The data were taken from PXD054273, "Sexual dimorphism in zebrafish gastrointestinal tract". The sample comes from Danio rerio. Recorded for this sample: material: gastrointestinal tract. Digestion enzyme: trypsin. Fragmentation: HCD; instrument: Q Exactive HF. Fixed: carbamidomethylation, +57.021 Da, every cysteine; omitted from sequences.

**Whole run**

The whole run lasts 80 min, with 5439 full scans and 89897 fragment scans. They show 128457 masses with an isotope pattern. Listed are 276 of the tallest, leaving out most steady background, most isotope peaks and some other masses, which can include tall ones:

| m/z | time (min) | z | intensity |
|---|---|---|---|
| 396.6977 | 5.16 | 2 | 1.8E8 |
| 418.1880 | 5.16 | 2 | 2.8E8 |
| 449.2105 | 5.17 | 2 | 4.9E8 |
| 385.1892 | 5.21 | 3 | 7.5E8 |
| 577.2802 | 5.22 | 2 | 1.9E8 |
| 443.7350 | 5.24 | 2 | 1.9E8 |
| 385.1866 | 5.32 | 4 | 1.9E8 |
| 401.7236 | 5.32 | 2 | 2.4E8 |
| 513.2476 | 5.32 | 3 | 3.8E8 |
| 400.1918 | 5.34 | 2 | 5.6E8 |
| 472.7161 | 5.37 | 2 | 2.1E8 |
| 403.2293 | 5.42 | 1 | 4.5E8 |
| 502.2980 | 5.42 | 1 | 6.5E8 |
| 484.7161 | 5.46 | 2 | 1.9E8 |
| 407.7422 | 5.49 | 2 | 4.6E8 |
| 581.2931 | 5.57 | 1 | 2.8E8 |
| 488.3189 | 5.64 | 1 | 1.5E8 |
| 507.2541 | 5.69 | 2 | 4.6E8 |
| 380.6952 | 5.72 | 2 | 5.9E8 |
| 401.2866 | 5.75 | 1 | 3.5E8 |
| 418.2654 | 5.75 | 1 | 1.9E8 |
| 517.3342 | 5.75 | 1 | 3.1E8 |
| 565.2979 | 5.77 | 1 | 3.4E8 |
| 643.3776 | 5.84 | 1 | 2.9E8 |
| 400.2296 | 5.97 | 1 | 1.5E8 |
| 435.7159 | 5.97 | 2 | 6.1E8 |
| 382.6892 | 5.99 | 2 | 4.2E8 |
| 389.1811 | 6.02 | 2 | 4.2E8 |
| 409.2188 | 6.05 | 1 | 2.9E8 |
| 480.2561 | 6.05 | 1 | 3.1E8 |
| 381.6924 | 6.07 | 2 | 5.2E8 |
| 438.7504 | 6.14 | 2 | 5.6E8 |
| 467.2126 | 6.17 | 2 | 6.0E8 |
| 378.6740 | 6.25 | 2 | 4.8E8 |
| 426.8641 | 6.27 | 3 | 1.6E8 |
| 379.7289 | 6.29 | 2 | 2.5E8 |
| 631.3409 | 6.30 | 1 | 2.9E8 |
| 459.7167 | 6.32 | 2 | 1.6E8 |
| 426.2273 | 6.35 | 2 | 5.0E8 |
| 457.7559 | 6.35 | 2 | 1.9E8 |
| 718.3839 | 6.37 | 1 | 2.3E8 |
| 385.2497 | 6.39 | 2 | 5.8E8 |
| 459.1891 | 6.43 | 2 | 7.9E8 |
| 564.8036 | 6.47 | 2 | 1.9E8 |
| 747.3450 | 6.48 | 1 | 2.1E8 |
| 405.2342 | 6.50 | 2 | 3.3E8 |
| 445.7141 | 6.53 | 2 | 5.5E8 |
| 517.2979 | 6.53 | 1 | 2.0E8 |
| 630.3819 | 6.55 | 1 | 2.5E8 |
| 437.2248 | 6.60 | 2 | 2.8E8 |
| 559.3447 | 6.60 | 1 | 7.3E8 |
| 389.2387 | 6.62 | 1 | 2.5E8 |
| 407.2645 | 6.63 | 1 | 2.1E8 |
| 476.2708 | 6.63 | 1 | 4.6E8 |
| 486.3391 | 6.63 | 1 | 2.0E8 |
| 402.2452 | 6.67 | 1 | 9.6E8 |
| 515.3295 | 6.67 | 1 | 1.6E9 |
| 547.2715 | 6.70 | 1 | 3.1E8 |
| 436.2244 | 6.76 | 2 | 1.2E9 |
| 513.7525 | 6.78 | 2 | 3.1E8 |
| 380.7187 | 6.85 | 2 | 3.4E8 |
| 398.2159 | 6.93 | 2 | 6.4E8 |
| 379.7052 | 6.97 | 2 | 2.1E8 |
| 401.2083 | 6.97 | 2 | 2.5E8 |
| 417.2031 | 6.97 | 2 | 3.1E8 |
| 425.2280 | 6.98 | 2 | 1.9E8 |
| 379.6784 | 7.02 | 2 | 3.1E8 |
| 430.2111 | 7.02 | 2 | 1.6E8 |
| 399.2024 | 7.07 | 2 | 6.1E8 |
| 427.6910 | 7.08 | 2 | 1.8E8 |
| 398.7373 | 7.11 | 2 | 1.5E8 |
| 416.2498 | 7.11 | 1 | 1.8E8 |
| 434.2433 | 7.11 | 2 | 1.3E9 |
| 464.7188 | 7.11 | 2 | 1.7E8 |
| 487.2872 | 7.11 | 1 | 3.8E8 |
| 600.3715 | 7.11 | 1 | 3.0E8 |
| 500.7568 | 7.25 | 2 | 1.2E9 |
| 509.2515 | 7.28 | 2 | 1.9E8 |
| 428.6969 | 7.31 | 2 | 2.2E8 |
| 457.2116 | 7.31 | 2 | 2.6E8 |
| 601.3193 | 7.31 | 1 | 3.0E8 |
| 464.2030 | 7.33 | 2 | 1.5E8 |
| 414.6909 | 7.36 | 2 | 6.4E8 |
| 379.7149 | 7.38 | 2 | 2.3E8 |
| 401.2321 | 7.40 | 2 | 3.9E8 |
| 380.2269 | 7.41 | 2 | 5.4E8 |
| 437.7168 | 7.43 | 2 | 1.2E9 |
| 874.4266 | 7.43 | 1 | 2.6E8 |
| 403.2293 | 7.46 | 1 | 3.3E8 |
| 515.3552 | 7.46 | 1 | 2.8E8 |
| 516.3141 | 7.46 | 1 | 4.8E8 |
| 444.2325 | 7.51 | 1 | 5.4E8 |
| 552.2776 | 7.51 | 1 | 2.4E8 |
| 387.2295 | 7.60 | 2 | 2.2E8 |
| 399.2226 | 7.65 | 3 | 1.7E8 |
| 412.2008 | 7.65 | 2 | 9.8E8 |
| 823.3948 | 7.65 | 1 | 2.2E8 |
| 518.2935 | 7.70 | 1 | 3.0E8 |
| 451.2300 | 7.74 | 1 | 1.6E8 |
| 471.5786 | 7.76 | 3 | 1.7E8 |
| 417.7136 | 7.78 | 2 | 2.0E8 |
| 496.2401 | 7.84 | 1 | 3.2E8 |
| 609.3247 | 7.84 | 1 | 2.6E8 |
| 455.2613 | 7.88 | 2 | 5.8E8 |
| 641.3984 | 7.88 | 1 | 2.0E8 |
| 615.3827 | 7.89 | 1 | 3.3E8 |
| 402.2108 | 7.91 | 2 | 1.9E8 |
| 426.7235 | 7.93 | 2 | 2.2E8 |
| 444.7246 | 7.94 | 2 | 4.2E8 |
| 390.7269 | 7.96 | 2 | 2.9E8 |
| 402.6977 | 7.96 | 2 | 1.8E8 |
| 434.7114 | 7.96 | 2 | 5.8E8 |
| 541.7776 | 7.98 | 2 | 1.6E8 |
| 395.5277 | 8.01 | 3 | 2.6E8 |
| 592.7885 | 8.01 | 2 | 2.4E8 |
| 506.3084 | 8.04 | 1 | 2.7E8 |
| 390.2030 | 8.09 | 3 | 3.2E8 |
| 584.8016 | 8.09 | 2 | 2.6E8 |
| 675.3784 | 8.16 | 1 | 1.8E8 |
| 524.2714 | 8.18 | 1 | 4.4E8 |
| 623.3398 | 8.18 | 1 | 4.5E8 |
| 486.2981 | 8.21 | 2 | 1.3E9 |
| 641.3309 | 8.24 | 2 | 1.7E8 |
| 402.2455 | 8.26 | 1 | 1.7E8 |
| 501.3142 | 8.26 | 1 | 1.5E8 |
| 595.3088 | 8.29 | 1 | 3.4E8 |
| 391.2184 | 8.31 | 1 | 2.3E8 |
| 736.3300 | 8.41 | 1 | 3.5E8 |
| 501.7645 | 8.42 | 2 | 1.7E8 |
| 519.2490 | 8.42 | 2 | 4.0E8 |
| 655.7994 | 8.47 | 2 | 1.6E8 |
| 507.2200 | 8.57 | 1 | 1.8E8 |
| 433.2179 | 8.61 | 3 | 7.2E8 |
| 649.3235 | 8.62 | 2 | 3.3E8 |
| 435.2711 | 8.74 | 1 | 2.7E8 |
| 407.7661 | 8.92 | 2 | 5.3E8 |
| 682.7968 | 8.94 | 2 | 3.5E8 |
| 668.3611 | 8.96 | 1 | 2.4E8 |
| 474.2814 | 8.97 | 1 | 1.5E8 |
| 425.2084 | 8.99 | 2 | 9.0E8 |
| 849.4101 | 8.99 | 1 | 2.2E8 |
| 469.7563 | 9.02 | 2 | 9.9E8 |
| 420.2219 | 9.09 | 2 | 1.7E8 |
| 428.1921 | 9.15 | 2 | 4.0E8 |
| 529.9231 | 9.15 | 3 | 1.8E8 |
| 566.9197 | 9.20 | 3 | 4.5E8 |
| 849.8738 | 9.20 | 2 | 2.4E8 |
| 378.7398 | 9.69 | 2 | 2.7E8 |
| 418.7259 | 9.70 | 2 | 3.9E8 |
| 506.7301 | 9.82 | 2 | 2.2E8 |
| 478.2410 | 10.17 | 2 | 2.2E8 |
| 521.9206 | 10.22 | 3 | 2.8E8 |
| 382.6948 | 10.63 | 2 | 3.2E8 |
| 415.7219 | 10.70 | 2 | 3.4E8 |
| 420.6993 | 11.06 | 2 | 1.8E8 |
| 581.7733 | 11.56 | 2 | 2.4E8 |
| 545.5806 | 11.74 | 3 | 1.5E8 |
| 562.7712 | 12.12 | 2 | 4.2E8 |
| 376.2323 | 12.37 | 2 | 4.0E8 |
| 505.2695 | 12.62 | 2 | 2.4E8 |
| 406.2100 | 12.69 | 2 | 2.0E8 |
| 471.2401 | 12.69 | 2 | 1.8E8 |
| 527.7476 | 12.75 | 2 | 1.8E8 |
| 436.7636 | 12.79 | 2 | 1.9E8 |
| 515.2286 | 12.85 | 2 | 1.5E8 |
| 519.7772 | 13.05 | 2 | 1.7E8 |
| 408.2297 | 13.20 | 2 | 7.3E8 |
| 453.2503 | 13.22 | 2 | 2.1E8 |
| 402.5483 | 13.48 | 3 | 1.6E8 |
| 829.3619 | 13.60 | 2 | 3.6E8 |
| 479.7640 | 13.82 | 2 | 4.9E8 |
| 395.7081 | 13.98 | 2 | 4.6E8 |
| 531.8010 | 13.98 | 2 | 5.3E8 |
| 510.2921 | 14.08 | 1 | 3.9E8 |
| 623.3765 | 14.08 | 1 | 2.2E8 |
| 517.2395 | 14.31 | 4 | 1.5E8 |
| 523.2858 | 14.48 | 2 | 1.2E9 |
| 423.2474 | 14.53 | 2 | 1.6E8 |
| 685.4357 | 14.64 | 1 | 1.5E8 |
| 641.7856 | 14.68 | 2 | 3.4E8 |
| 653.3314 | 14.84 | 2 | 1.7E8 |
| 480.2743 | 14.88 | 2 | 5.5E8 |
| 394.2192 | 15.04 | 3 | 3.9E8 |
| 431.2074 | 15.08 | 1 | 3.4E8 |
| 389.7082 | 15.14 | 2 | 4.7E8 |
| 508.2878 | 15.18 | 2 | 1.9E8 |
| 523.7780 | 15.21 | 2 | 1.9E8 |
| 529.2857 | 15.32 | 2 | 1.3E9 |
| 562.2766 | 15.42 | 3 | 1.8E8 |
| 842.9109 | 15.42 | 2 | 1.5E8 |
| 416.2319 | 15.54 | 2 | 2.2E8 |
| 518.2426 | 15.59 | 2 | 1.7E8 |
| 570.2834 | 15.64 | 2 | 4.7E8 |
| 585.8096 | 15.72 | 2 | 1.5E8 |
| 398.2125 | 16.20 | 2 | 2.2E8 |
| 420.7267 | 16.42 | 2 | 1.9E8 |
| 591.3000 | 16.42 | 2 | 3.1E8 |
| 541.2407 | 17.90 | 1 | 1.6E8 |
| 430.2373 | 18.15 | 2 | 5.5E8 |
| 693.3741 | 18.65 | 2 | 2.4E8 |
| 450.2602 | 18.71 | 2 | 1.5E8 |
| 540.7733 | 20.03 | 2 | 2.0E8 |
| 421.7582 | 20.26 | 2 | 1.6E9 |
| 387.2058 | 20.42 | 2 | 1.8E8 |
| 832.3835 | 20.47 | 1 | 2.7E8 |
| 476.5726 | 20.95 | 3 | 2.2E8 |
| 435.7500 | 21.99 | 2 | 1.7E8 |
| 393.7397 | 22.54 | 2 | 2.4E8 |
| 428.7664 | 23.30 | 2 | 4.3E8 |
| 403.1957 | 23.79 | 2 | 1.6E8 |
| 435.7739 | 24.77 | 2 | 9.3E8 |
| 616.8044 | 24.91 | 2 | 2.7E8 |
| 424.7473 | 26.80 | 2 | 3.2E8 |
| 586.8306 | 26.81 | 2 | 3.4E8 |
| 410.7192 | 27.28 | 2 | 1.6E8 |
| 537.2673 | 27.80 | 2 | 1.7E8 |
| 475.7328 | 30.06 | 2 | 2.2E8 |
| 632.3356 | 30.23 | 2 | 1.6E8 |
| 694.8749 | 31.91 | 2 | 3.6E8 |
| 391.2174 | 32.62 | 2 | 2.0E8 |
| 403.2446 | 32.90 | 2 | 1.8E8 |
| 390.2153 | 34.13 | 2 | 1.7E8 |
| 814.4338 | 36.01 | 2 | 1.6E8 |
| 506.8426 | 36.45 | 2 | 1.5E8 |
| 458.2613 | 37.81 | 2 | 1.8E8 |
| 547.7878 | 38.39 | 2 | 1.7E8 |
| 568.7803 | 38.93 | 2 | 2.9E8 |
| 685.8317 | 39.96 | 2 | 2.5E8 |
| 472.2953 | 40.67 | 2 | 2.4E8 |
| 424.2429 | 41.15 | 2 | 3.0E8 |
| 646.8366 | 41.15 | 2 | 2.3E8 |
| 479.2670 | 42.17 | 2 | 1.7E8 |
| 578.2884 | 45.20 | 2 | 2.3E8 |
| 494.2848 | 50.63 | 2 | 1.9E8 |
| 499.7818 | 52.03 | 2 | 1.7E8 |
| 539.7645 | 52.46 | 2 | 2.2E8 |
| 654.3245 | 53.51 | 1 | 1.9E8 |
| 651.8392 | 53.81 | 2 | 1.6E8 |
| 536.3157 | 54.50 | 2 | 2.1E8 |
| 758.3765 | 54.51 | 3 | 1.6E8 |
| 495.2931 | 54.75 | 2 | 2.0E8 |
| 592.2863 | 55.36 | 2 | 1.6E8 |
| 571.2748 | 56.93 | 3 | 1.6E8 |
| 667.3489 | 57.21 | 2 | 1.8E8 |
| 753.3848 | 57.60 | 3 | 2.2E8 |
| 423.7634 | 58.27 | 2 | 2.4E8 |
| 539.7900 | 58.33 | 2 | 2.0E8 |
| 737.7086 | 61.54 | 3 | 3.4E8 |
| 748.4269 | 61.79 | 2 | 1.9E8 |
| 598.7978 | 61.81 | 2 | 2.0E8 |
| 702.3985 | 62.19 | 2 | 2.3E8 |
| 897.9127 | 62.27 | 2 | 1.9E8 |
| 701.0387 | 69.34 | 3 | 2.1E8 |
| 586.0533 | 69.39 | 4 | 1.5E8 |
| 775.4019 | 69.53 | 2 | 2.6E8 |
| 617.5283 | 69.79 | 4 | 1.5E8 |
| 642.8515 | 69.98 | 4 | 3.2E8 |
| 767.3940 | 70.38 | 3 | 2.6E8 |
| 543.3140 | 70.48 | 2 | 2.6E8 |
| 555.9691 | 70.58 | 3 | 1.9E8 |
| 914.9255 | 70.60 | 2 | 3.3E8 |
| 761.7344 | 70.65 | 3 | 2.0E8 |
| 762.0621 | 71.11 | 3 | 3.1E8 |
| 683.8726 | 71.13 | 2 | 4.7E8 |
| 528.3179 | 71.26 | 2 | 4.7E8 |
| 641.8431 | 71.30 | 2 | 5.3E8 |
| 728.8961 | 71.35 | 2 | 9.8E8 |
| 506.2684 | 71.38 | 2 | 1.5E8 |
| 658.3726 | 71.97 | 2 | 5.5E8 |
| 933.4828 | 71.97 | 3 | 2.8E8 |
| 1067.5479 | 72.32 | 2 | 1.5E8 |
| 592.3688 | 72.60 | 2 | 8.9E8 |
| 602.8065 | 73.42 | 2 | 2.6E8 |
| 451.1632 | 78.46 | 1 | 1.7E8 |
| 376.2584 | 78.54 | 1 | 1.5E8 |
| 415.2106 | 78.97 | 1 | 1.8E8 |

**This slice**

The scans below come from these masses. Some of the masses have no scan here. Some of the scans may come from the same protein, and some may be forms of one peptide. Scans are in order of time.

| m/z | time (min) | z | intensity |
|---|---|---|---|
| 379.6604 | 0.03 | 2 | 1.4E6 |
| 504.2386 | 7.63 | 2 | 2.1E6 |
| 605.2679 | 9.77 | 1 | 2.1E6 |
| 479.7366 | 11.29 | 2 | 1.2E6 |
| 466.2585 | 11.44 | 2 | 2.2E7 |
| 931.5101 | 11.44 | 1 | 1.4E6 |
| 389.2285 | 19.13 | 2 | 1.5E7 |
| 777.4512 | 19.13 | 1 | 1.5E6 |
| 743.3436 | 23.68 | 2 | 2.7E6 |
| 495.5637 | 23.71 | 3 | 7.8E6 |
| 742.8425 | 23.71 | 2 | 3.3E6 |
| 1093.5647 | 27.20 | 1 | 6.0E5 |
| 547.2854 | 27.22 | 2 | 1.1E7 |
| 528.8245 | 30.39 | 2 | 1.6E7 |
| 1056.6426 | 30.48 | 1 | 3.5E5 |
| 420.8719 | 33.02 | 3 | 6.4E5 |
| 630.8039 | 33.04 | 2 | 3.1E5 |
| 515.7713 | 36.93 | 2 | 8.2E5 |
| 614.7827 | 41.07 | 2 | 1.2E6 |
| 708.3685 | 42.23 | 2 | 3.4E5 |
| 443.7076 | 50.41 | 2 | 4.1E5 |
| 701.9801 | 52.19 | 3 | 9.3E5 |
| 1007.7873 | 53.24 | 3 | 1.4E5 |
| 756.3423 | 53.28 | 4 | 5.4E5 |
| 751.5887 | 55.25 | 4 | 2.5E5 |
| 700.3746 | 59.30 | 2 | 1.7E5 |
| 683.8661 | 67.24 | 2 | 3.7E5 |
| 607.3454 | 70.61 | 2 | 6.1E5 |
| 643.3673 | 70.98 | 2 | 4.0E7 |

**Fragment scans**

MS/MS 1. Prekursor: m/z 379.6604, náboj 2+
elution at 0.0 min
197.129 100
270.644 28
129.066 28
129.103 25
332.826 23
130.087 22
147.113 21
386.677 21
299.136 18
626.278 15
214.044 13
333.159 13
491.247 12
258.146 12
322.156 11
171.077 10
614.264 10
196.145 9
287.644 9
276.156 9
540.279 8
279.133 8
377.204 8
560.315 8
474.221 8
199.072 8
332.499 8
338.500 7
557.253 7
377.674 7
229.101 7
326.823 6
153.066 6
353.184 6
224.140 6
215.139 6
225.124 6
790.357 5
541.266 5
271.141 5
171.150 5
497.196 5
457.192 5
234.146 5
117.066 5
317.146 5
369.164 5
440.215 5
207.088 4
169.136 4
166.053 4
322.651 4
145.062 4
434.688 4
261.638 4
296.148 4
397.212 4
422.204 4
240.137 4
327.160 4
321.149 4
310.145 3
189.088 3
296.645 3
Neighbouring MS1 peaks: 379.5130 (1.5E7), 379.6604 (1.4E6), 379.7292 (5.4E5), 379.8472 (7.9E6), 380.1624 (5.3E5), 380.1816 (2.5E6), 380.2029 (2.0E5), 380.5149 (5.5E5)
Marked peaks:
147.113: y_1
234.146: y_2
397.212: y_3
557.253: y_4
614.264: y_5
145.062: b_2
129.103: y_1-H2O
130.087: y_1-NH3
117.066: a_2
Ranking:
1. GSGCYSK | 50%
From: Meprin A subunit (mep1ba, B8JKC0), if the peptide is right

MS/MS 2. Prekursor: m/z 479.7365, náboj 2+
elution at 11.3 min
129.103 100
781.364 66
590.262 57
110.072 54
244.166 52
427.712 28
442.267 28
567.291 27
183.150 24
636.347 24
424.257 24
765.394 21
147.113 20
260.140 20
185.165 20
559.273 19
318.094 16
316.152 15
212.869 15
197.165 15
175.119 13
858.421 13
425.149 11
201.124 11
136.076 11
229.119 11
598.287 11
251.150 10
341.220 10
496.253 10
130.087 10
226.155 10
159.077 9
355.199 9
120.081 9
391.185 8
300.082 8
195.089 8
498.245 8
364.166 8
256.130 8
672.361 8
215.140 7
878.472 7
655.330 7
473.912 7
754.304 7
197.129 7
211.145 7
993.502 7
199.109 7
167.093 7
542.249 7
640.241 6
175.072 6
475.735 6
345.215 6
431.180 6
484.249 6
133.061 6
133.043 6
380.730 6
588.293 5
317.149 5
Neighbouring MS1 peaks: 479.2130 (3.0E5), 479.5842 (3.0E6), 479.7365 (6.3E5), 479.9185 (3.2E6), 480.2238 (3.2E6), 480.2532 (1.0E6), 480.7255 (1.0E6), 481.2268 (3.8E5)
Marked peaks:
147.113: y_1
364.166: y_3
590.262: y_5
159.077: b_2
256.130: b_3
129.103: y_1-H2O
130.087: y_1-NH3
133.043: Imm-C(cam)
Ranking:
1. TGPIPECGK | 90%
From: Solute carrier family 6 member 19b isoform X1 (slc6a19b, A0AC58HFG9)
Apparently also in the isolation window: KIDSDLEGHPTPK [z=3] - y_2 244.166, y_3 345.215, y_4 442.267, b_5 559.273, y_6 636.347, b_6 672.361, y_7 765.394, b_8 858.421, y_8 878.472, y_9 993.502

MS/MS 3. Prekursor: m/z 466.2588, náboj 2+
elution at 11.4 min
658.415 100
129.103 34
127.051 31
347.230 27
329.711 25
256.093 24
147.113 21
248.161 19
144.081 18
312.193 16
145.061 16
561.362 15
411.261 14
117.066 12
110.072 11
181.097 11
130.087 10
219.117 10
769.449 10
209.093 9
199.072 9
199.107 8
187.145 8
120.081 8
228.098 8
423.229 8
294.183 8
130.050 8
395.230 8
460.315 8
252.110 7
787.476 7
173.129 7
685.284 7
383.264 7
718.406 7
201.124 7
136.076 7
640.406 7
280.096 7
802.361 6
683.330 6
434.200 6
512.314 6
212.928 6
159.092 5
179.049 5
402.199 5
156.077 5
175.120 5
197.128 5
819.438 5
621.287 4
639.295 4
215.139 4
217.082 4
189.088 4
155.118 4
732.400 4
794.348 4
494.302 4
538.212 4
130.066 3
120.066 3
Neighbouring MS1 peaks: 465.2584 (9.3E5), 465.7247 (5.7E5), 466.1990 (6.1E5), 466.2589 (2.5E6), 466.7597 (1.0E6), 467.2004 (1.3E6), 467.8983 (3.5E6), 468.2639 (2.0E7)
Marked peaks:
147.113: y_1
248.161: y_2
347.230: y_3
460.315: y_4
561.362: y_5
658.415: y_6
329.711: y_6^2
145.061: b_2
129.103: y_1-H2O
130.087: y_1-NH3
640.406: y_6-H2O
769.449: y_7-H2O
127.051: b_2-H2O
256.093: b_3-H2O
117.066: a_2
173.129: int(VT-CO)
181.097: int(PT-H2O)
187.145: int(TI-CO)
189.088: int(SE-CO)
197.128: int(TI-H2O)
199.072: int(SE-H2O)
199.107: int(PT)
201.124: int(VT)
215.139: int(TI)
217.082: int(SE)
294.183: int(PTI-H2O)
312.193: int(PTI)
411.261: int(PTIV)
Ranking:
1. GSEPTIVTK | 99%
From: Meprin A subunit (mep1ba, B8JKC0)

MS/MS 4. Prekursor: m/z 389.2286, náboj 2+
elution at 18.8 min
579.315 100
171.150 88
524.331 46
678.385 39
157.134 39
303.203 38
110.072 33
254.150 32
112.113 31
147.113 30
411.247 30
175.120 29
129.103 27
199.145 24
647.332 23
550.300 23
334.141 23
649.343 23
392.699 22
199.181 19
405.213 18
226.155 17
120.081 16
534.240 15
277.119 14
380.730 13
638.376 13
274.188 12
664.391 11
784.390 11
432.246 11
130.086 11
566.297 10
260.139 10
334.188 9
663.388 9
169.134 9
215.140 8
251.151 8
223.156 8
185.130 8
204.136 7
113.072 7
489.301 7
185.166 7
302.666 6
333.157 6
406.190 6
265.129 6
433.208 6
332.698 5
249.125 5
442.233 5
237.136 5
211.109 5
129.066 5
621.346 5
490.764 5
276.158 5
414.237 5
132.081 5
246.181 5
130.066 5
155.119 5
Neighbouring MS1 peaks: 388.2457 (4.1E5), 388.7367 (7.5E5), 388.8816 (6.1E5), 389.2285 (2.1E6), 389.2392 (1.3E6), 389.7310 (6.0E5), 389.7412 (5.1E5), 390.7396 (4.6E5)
Marked peaks:
147.113: y_1
246.181: y_2
303.203: y_3
432.246: y_4
579.315: y_5
678.385: y_6
199.145: b_2
129.103: y_1-H2O
130.086: y_1-NH3
414.237: y_4-H2O
171.150: a_2
334.141: int(FEG)
433.208: int(VFEG)
120.081: Imm-F
Ranking:
1. VVFEGVK | 98%
From: Meprin A subunit (mep1ba, B8JKC0)

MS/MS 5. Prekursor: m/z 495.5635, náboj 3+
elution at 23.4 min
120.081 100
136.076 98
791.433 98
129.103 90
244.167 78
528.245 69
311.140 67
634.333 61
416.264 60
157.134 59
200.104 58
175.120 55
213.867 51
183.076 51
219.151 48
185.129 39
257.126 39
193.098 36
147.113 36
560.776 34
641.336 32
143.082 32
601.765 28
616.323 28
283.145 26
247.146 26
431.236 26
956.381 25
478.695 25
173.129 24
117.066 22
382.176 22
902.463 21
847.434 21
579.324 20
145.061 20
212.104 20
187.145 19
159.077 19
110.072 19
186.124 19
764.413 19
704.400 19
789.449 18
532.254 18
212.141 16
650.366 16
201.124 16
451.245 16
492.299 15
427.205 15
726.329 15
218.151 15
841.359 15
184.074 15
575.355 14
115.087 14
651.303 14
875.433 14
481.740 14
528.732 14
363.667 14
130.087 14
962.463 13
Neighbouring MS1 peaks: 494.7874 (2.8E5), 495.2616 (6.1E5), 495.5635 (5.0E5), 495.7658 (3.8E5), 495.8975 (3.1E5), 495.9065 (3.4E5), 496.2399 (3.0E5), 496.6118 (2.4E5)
Marked peaks:
175.120: y_1
427.205: y_3
528.245: y_4
641.336: y_5
875.433: y_7
962.463: y_8
481.740: y_8^2
532.254: y_9^2
560.776: y_10^2
145.061: b_2
184.074: b_3-H2O
117.066: a_2
110.072: Imm-H
120.081: Imm-F
136.076: Imm-Y
Ranking:
1. GSGYGTSSFITHDR | 99%
From: Meprin A subunit (mep1ba, B8JKC0)

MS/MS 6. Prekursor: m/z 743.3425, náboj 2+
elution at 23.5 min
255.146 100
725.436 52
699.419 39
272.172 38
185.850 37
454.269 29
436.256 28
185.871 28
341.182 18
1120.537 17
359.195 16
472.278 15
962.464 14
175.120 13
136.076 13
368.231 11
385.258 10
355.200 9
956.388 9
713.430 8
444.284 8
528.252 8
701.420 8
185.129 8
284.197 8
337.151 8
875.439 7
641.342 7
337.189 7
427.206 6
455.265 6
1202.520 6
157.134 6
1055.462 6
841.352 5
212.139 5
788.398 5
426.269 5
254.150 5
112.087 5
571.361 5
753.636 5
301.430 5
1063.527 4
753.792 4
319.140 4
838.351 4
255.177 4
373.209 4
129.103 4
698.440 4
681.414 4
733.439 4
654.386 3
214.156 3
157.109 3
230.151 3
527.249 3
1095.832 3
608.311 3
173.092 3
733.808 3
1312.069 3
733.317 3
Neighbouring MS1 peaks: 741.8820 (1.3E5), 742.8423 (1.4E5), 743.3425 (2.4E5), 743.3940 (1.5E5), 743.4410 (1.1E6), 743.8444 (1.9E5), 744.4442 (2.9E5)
Marked peaks:
175.120: y_1
427.206: y_3
528.252: y_4
641.342: y_5
788.398: y_6
875.439: y_7
962.464: y_8
1063.527: y_9
1120.537: y_10
157.109: y_1-H2O
112.087: Imm-R-NH3
136.076: Imm-Y
Ranking:
1. GSGYGTSSFITHDR via the M+1 peak | 90%
From: Meprin A subunit (mep1ba, B8JKC0)

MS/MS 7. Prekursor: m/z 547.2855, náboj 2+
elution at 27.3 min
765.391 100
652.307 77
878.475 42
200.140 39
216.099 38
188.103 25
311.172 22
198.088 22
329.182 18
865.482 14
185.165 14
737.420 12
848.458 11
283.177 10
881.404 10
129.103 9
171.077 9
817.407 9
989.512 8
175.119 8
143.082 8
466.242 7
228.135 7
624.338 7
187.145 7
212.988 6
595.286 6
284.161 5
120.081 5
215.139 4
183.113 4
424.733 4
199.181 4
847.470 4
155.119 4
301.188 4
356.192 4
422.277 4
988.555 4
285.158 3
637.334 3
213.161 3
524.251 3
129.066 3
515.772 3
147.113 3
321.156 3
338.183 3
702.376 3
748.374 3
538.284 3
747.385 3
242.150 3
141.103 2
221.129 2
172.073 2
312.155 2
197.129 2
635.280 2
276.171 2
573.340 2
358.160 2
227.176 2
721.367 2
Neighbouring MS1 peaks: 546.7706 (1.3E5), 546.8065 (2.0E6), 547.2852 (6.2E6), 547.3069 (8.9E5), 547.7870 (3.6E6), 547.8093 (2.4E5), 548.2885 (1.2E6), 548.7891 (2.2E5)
Marked peaks:
175.119: y_1
338.183: y_2
466.242: y_3
595.286: y_4
652.307: y_5
765.391: y_6
878.475: y_7
216.099: b_2
329.182: b_3
321.156: y_2-NH3
635.280: y_5-NH3
747.385: y_6-H2O
198.088: b_2-H2O
311.172: b_3-H2O
312.155: b_3-NH3
188.103: a_2
301.188: a_3
538.284: precursor-H2O^2
187.145: int(TI-CO)
197.129: int(TI-H2O)
199.181: int(IL-CO)
215.139: int(TI)
227.176: int(IL)
Ranking:
1. NTILGEQYR | 99%
From: Meprin A subunit (mep1ba, B8JKC0)

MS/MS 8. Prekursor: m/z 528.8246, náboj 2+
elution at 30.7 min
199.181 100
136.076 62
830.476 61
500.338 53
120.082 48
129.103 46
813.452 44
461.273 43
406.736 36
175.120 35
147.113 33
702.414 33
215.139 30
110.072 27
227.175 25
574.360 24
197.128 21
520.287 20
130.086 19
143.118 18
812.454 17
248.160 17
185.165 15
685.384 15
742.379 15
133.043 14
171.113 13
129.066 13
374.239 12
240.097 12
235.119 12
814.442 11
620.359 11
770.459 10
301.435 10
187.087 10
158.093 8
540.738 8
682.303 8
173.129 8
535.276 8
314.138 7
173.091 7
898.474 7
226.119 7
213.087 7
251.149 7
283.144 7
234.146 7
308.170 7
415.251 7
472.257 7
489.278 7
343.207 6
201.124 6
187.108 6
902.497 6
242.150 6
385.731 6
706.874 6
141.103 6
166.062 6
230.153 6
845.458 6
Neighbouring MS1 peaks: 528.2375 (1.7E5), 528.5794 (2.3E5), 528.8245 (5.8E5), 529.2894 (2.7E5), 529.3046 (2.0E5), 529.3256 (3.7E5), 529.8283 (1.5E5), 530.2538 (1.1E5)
Marked peaks:
147.113: y_1
374.239: y_4
461.273: y_5
574.360: y_6
702.414: y_7
830.476: y_8
227.175: b_2
129.103: y_1-H2O
130.086: y_1-NH3
685.384: y_7-NH3
812.454: y_8-H2O
813.452: y_8-NH3
406.736: y_8-H2O^2
199.181: a_2
Ranking:
1. LIQQISGGLK | 99%
From: Meprin A subunit (mep1ba, B8JKC0)

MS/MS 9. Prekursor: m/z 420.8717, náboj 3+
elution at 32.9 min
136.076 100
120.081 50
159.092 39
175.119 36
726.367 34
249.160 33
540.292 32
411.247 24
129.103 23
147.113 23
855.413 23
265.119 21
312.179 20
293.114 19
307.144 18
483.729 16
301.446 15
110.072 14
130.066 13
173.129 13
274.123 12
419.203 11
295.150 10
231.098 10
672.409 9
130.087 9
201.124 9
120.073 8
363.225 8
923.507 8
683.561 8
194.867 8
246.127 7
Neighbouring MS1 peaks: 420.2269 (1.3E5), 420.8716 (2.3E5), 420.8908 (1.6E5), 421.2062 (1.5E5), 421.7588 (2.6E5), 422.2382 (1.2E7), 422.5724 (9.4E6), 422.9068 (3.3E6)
Marked peaks:
175.119: y_1
312.179: y_2
411.247: y_3
540.292: y_4
726.367: y_5
855.413: y_6
295.150: y_2-NH3
419.203: y_6-H2O^2
483.729: y_7-H2O^2
249.160: a_2
265.119: int(YE-CO)
293.114: int(YE)
110.072: Imm-H
136.076: Imm-Y
159.092: Imm-W
Ranking:
1. LYEEWEVHR | 99%
From: Transcription factor 25 (tcf25, Q68EJ4)

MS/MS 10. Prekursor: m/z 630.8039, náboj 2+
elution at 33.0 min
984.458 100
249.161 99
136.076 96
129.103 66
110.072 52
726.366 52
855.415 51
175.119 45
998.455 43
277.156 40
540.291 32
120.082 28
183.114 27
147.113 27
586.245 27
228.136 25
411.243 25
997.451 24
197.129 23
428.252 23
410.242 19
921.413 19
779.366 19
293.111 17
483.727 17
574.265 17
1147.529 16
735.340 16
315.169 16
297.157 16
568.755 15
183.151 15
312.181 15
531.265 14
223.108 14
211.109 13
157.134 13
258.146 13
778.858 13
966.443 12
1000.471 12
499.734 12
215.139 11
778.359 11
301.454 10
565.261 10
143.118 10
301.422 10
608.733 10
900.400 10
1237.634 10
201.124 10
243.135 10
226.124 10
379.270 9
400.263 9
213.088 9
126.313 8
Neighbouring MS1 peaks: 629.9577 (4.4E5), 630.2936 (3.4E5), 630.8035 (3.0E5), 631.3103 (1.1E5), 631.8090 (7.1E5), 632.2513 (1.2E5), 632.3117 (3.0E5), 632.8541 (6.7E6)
Same neutral mass as scan 9, at another charge and at about the same time. The peaks in common include scan 9's y_1, y_2, y_4, y_5 and y_6.
Marked peaks:
175.119: y_1
312.181: y_2
540.291: y_4
726.366: y_5
855.415: y_6
984.458: y_7
1147.529: y_8
574.265: y_8^2
277.156: b_2
966.443: y_7-H2O
483.727: y_7-H2O^2
565.261: y_8-H2O^2
249.161: a_2
110.072: Imm-H
136.076: Imm-Y
Ranking:
1. LYEEWEVHR | 99%
From: Transcription factor 25 (tcf25, Q68EJ4)

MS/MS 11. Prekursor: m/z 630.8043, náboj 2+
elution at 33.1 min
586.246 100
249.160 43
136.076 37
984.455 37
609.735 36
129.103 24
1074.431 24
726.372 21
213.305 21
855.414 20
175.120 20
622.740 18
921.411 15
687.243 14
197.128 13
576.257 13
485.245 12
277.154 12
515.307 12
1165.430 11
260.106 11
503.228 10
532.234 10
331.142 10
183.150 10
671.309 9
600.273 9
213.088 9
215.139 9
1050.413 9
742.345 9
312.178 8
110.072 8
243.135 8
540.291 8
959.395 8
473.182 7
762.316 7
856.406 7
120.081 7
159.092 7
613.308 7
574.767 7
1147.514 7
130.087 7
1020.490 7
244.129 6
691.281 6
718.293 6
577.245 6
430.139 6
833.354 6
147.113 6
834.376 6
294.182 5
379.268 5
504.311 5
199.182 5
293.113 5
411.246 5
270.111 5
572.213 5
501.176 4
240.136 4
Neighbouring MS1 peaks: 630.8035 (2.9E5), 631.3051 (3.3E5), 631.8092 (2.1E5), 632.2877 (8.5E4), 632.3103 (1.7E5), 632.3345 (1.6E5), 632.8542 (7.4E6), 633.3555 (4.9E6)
Same neutral mass as scan 9, at another charge and at about the same time. The peaks in common include that scan's y_1, y_2, y_3, y_4, y_5 and y_6.
Marked peaks:
175.120: y_1
312.178: y_2
411.246: y_3
540.291: y_4
726.372: y_5
855.414: y_6
984.455: y_7
1147.514: y_8
277.154: b_2
249.160: a_2
110.072: Imm-H
136.076: Imm-Y
159.092: Imm-W
Ranking:
1. LYEEWEVHR | 99%
From: Transcription factor 25 (tcf25, Q68EJ4)

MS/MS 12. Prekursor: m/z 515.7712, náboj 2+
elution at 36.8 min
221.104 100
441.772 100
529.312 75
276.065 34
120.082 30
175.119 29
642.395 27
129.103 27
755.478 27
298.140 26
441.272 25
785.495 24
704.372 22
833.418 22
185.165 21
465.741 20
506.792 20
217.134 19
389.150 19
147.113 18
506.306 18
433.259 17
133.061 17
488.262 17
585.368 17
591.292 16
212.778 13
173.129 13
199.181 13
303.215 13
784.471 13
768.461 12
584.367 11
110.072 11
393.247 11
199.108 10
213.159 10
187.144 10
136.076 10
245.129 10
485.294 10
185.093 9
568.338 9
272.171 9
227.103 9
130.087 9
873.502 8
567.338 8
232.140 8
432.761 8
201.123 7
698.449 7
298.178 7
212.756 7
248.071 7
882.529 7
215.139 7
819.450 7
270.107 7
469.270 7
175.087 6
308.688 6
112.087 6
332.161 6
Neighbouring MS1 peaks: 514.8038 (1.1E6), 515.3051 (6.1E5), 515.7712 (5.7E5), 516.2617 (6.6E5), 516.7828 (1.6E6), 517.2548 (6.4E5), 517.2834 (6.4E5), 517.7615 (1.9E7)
Marked peaks:
175.119: y_1
529.312: y_5
642.395: y_6
755.478: y_7
276.065: b_2
389.150: b_3
248.071: a_2
112.087: Imm-R-NH3
Ranking:
1. DCLLPTGVR | 98%
From: Exocyst complex component 2 isoform X1 (exoc2, A0AC58I1H7)

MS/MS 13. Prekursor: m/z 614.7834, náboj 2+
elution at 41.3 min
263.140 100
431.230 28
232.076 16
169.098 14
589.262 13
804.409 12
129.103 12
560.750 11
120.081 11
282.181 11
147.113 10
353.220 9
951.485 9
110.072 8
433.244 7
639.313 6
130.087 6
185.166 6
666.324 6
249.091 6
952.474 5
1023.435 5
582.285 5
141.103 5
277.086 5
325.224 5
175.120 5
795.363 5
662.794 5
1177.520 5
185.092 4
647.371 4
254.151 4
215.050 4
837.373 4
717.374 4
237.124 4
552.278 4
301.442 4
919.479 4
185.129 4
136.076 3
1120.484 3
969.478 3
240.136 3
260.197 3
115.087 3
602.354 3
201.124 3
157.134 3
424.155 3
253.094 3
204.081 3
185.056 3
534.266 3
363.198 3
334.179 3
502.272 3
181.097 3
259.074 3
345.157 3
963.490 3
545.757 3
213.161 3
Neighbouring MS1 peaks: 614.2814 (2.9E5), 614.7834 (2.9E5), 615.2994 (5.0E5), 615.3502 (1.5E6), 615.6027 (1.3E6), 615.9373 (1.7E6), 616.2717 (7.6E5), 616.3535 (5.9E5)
Marked peaks:
147.113: y_1
260.197: y_2
602.354: y_5
717.374: y_6
804.409: y_7
951.485: y_8
277.086: b_2
424.155: b_3
129.103: y_1-H2O
130.087: y_1-NH3
259.074: b_2-H2O
249.091: a_2
582.285: precursor-CH4SO^2
120.081: Imm-F
Ranking:
1. M[+15.9949]EFSDNDLLK via the M+1 peak | 99%
From: Meprin A subunit (mep1ba, B8JKC0)

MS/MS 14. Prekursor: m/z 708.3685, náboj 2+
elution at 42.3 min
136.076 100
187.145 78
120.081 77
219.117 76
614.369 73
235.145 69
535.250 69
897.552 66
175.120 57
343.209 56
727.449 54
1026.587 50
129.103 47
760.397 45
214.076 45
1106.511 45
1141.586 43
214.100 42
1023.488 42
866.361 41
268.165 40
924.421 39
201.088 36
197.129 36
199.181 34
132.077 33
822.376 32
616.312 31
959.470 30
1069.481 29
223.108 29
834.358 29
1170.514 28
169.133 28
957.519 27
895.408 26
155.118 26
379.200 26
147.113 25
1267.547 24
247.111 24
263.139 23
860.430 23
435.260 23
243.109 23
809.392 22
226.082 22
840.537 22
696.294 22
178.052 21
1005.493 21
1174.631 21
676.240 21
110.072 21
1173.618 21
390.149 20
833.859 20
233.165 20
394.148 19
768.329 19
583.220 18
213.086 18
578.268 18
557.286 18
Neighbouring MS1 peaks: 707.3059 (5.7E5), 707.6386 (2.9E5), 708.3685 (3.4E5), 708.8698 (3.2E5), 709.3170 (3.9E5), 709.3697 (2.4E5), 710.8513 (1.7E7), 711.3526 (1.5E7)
Marked peaks:
175.120: y_1
343.209: y_3
614.369: y_6
727.449: y_7
840.537: y_8
897.552: y_9
1026.587: y_10
1173.618: y_11
243.109: b_2
390.149: b_3
226.082: b_2-NH3
268.165: int(GLP)
1174.631: y_11 13C
Ranking:
1. NQM[+15.9949]EGLITGLPAR | 99%
From: Nucleolar protein 58 (nop58, Q6P6X6)

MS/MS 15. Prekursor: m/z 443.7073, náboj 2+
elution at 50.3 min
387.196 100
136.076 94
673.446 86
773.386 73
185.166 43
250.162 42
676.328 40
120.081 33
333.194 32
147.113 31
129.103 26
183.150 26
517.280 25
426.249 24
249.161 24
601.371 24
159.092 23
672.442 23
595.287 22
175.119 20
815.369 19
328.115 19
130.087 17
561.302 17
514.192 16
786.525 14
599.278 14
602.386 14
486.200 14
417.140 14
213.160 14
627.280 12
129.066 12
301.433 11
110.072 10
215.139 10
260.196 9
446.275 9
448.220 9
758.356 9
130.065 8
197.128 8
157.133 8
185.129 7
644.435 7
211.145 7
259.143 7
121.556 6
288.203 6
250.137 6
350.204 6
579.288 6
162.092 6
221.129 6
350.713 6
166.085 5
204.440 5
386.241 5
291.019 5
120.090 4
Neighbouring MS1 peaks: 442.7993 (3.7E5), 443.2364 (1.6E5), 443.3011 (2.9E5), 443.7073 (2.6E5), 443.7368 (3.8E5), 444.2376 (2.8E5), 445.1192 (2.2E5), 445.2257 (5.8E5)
Marked peaks:
147.113: y_1
333.194: y_2
448.220: y_3
595.287: y_4
758.356: y_5
815.369: y_6
129.066: b_2
129.103: y_1-H2O
130.087: y_1-NH3
120.081: Imm-F
136.076: Imm-Y
159.092: Imm-W
Ranking:
1. AGYFDWK | 99%
From: Exocyst complex component 2 isoform X1 (exoc2, A0AC58I1H7)

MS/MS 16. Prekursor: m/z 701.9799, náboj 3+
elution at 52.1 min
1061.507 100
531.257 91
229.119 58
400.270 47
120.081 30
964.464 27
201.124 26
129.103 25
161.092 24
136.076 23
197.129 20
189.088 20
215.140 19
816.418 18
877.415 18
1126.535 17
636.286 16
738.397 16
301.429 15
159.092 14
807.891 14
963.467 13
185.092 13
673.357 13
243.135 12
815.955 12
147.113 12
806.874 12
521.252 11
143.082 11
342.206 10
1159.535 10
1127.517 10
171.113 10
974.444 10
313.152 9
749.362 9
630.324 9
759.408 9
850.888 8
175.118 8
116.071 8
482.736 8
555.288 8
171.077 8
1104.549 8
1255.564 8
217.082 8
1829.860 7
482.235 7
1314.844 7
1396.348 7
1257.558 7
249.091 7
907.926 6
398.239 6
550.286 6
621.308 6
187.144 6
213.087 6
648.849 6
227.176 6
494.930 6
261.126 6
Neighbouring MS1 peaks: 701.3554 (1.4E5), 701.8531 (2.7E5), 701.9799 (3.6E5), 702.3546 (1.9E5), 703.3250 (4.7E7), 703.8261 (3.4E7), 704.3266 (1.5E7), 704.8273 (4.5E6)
Marked peaks:
147.113: y_1
400.270: y_3
630.324: y_5
963.467: y_7
482.235: y_7^2
1126.535: y_8
1255.564: y_9
806.874: y_13^2
189.088: b_2
129.103: y_1-H2O
171.077: b_2-H2O
161.092: a_2
120.081: Imm-F
136.076: Imm-Y
159.092: Imm-W
482.736: y_7^2 13C
Ranking:
1. TSTDSSGNVEYFWDDPRK | 90%
From: Meprin A subunit (mep1ba, B8JKC0)

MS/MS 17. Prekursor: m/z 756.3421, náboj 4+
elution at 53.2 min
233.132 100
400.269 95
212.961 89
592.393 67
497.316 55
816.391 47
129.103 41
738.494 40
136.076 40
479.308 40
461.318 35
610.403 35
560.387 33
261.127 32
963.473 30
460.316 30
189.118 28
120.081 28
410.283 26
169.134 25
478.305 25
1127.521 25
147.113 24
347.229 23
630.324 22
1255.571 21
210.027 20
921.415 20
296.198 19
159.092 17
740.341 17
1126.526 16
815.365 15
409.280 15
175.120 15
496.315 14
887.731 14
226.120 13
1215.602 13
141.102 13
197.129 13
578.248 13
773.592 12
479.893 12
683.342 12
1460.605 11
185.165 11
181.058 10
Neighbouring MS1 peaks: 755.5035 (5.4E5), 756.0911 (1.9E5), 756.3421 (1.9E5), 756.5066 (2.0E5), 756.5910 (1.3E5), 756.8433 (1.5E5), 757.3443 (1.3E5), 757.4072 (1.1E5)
Marked peaks:
147.113: y_1
400.269: y_3
630.324: y_5
816.391: y_6
963.473: y_7
1126.526: y_8
1255.571: y_9
815.365: y_21^3
261.127: b_2
578.248: b_5
129.103: y_1-H2O
197.129: b_2-CH4SO
233.132: a_2
120.081: Imm-F
136.076: Imm-Y
159.092: Imm-W
1127.521: y_8 13C
Ranking:
1. M[+15.9949]ITTDPDKTSTDSSGNVEYFWDDPRK via the M+1 peak | 90%
From: Meprin A subunit (mep1ba, B8JKC0)

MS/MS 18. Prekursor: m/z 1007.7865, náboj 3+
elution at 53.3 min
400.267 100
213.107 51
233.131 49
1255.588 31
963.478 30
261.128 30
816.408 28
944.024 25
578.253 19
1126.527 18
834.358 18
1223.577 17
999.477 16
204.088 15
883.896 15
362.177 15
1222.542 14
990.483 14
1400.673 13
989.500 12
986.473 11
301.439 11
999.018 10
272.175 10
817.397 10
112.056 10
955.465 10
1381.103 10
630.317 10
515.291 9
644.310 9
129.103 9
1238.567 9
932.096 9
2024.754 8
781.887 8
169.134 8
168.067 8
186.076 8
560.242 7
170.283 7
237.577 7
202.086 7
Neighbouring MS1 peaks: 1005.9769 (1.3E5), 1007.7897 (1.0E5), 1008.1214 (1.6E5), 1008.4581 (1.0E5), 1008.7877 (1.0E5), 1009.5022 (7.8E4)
Against scan 16, the neutral mass is about 917.42 Da heavier. The peaks in common include scan 16's y_3, y_5, y_7, y_8 and y_9.
Marked peaks:
400.267: y_3
515.291: y_4
630.317: y_5
816.408: y_6
963.478: y_7
1126.527: y_8
1255.588: y_9
1222.542: y_21^2
1381.103: y_24^2
261.128: b_2
362.177: b_3
578.253: b_5
834.358: b_16^2
883.896: b_17^2
129.103: y_1-H2O
1238.567: y_9-NH3
560.242: b_5-H2O
233.131: a_2
Ranking:
1. M[+15.9949]ITTDPDKTSTDSSGNVEYFWDDPRK | 90%
From: Meprin A subunit (mep1ba, B8JKC0)

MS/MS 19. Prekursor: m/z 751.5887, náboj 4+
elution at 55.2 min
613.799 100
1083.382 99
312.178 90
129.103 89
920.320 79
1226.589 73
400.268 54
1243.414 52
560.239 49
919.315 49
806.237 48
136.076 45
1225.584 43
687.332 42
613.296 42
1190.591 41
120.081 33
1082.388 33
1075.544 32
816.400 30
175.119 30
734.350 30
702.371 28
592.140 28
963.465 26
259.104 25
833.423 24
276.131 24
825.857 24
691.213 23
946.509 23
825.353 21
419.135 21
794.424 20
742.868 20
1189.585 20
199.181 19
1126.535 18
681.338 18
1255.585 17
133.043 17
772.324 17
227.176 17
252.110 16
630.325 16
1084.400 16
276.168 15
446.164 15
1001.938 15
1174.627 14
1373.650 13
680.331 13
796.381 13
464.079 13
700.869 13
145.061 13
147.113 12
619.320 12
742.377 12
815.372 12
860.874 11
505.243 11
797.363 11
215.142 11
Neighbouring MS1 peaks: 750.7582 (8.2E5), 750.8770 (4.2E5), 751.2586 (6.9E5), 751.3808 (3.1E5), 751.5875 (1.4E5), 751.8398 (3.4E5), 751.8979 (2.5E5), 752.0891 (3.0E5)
Marked peaks:
147.113: y_1
400.268: y_3
630.325: y_5
816.400: y_6
963.465: y_7
1126.535: y_8
1255.585: y_9
1001.938: y_17^2
815.372: y_21^3
560.239: b_5
772.324: b_7
825.353: b_16^2
129.103: y_1-H2O
613.296: y_5-NH3
259.104: int(SGN)
120.081: Imm-F
136.076: Imm-Y
825.857: b_16^2 13C
Ranking:
1. M[+15.9949]IT[-18.0106]TDPDKTSTDSSGNVEYFWDDPRK | 10%
2. M[+15.9949]ITT[-18.0106]DPDKTSTDSSGNVEYFWDDPRK | 10%
3. M[+15.9949]ITTD[-18.0106]PDKTSTDSSGNVEYFWDDPRK | 5%
From: Meprin A subunit (mep1ba, B8JKC0), if the peptide is right

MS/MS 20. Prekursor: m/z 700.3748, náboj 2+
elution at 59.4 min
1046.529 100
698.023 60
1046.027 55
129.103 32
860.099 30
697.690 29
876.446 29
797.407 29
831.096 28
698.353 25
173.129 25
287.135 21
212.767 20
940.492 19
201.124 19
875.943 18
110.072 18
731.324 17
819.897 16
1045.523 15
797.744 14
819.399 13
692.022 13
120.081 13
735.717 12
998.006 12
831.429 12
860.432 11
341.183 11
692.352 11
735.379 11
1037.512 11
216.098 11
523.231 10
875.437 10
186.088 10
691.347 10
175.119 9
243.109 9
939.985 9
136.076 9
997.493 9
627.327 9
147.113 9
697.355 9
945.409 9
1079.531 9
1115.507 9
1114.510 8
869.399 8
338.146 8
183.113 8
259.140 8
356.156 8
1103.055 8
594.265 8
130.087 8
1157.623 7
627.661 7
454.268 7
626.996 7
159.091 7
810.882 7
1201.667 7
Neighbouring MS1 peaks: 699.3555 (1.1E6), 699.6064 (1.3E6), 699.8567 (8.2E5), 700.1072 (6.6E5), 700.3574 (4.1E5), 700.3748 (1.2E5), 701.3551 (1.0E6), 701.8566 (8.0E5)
Marked peaks:
175.119: y_1
1157.623: y_11
243.109: b_2
Ranking:
1. NQMEGLITGLPAR | 40%
2. QNRGELIEELAK | 5%
From: Nucleolar protein 58 (nop58, Q6P6X6), if the peptide is right

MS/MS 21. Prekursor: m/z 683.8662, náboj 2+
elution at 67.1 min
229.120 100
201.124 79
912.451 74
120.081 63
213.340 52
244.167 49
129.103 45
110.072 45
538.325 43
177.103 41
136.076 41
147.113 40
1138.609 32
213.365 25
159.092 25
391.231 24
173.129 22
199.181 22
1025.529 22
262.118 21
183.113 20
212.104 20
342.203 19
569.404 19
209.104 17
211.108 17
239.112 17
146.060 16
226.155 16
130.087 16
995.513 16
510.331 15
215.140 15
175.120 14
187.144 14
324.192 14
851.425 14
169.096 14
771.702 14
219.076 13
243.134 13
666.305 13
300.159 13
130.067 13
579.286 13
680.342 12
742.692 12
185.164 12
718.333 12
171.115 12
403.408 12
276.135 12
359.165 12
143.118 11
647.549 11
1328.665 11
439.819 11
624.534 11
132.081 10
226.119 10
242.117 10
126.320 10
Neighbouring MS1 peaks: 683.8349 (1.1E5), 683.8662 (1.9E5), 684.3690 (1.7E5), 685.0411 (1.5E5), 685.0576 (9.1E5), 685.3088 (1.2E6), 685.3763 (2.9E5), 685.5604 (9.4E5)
Marked peaks:
147.113: y_1
244.167: y_2
391.231: y_3
912.451: y_8
1025.529: y_9
1138.609: y_10
229.120: b_2
342.203: b_3
129.103: y_1-H2O
130.087: y_1-NH3
226.155: y_2-H2O
211.108: b_2-H2O
324.192: b_3-H2O
201.124: a_2
120.081: Imm-F
136.076: Imm-Y
Ranking:
1. EVLLGEYTAFPK | 99%
From: Collagen alpha-1(XVIII) chain isoform X1 (col18a1b, A0AC58JUG2)

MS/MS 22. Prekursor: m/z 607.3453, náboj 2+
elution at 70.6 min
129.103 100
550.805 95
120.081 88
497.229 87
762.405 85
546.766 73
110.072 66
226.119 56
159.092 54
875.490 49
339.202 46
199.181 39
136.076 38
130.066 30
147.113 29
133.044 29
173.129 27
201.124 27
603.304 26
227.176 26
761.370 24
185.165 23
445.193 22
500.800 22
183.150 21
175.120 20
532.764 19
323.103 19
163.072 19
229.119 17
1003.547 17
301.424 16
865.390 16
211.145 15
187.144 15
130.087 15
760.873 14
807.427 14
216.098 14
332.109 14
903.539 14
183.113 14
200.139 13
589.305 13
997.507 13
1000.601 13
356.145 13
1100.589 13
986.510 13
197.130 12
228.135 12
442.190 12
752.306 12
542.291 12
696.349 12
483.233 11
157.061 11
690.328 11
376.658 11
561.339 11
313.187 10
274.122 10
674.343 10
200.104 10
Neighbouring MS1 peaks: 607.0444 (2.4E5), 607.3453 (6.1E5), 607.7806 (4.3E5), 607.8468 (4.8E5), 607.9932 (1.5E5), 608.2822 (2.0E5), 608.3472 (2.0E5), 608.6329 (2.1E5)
Marked peaks:
147.113: y_1
762.405: y_6
875.490: y_7
1003.547: y_8
550.805: y_9^2
211.145: b_2
339.202: b_3
807.427: b_7
129.103: y_1-H2O
130.087: y_1-NH3
542.291: y_9-NH3^2
183.150: a_2
356.145: int(PEE)
120.081: Imm-F
Ranking:
1. IPQLPEELFK | 99%
From: Exportin-4 (xpo4, Q802D3)

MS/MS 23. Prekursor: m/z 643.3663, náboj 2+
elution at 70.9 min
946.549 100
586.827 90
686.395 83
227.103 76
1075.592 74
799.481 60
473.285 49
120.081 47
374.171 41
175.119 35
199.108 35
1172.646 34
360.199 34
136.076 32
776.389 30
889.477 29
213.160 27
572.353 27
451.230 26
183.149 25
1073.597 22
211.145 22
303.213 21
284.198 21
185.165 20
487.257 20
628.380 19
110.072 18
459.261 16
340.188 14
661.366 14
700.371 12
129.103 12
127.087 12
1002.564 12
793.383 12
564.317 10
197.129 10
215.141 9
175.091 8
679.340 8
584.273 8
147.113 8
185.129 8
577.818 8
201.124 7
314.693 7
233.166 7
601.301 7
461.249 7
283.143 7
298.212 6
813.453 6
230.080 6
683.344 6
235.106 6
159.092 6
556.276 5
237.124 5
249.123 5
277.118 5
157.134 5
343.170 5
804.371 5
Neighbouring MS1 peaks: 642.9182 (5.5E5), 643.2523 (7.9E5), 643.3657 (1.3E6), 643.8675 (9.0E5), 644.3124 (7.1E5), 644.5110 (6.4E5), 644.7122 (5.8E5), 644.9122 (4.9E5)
Marked peaks:
175.119: y_1
360.199: y_3
473.285: y_4
572.353: y_5
686.395: y_6
799.481: y_7
946.549: y_8
1075.592: y_9
1172.646: y_10
586.827: y_10^2
211.145: b_2
340.188: b_3
487.257: b_4
813.453: b_7
343.170: y_3-NH3
577.818: y_10-H2O^2
183.149: a_2
459.261: a_4
199.108: int(PE-CO)
227.103: int(PE)
249.123: int(EF-CO)
277.118: int(EF)
374.171: int(PEF)
601.301: int(PEFLN)
700.371: int(PEFLNV)
120.081: Imm-F
Ranking:
1. IPEFLNVIGQR | 99%
From: Meprin A subunit (mep1ba, B8JKC0)
Apparently also in the isolation window: VLALLDSLASQR [z=2] - b_2 213.160, b_3 284.198, y_4 461.249, y_6 661.366, y_7 776.389, y_8 889.477, y_9 1002.564, y_10 1073.597

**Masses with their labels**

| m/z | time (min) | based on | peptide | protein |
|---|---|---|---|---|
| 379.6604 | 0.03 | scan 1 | GSGCYSK (only a guess) | mep1ba, if the peptide is right |
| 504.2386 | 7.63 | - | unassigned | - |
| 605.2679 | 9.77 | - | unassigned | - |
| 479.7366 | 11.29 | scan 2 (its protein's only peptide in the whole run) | TGPIPECGK | slc6a19b (rests on one peptide) |
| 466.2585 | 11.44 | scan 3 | GSEPTIVTK | mep1ba |
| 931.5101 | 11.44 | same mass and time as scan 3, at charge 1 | GSEPTIVTK | mep1ba |
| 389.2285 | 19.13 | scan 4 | VVFEGVK | mep1ba |
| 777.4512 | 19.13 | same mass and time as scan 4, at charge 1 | VVFEGVK | mep1ba |
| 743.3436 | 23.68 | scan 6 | GSGYGTSSFITHDR via the M+1 peak | mep1ba |
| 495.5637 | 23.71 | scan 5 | GSGYGTSSFITHDR | mep1ba |
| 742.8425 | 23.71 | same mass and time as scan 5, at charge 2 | GSGYGTSSFITHDR | mep1ba |
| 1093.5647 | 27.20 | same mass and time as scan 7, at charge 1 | NTILGEQYR | mep1ba |
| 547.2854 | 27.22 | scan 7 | NTILGEQYR | mep1ba |
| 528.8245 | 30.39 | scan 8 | LIQQISGGLK | mep1ba |
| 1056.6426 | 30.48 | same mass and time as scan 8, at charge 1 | LIQQISGGLK | mep1ba |
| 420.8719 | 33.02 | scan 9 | LYEEWEVHR | tcf25 |
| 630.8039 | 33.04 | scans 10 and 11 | LYEEWEVHR | tcf25 |
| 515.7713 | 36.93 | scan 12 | DCLLPTGVR | exoc2 |
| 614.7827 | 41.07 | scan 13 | M[+15.9949]EFSDNDLLK via the M+1 peak | mep1ba |
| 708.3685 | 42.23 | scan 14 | NQM[+15.9949]EGLITGLPAR | nop58 |
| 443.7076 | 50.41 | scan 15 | AGYFDWK | exoc2 |
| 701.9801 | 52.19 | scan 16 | TSTDSSGNVEYFWDDPRK | mep1ba |
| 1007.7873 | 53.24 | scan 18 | M[+15.9949]ITTDPDKTSTDSSGNVEYFWDDPRK | mep1ba |
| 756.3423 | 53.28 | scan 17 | M[+15.9949]ITTDPDKTSTDSSGNVEYFWDDPRK via the M+1 peak | mep1ba |
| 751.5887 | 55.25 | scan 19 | M[+15.9949]IT[-18.0106]TDPDKTSTDSSGNVEYFWDDPRK (only a guess) | mep1ba, if the peptide is right |
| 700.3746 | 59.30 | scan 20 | NQMEGLITGLPAR (only a guess) | nop58, if the peptide is right |
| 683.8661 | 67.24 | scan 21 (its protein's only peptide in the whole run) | EVLLGEYTAFPK | col18a1b (rests on one peptide) |
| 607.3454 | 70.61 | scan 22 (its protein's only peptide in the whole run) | IPQLPEELFK | xpo4 (rests on one peptide) |
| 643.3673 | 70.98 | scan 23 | IPEFLNVIGQR | mep1ba |

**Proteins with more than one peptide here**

- Scans 3, 4, 5, 6, 7, 8, 13, 16, 17, 18 and 23: 9 peptides of Meprin A subunit (mep1ba, B8JKC0). These scans cover residues 65-73, 222-251, 376-385, 403-409, 526-551 and 567-580 of its 677 residues. Scans 1 and 19 may belong here too.
- Scans 12 and 15: 2 peptides of Exocyst complex component 2 isoform X1 (exoc2, A0AC58I1H7). These scans cover residues 775-790 of its 918 residues.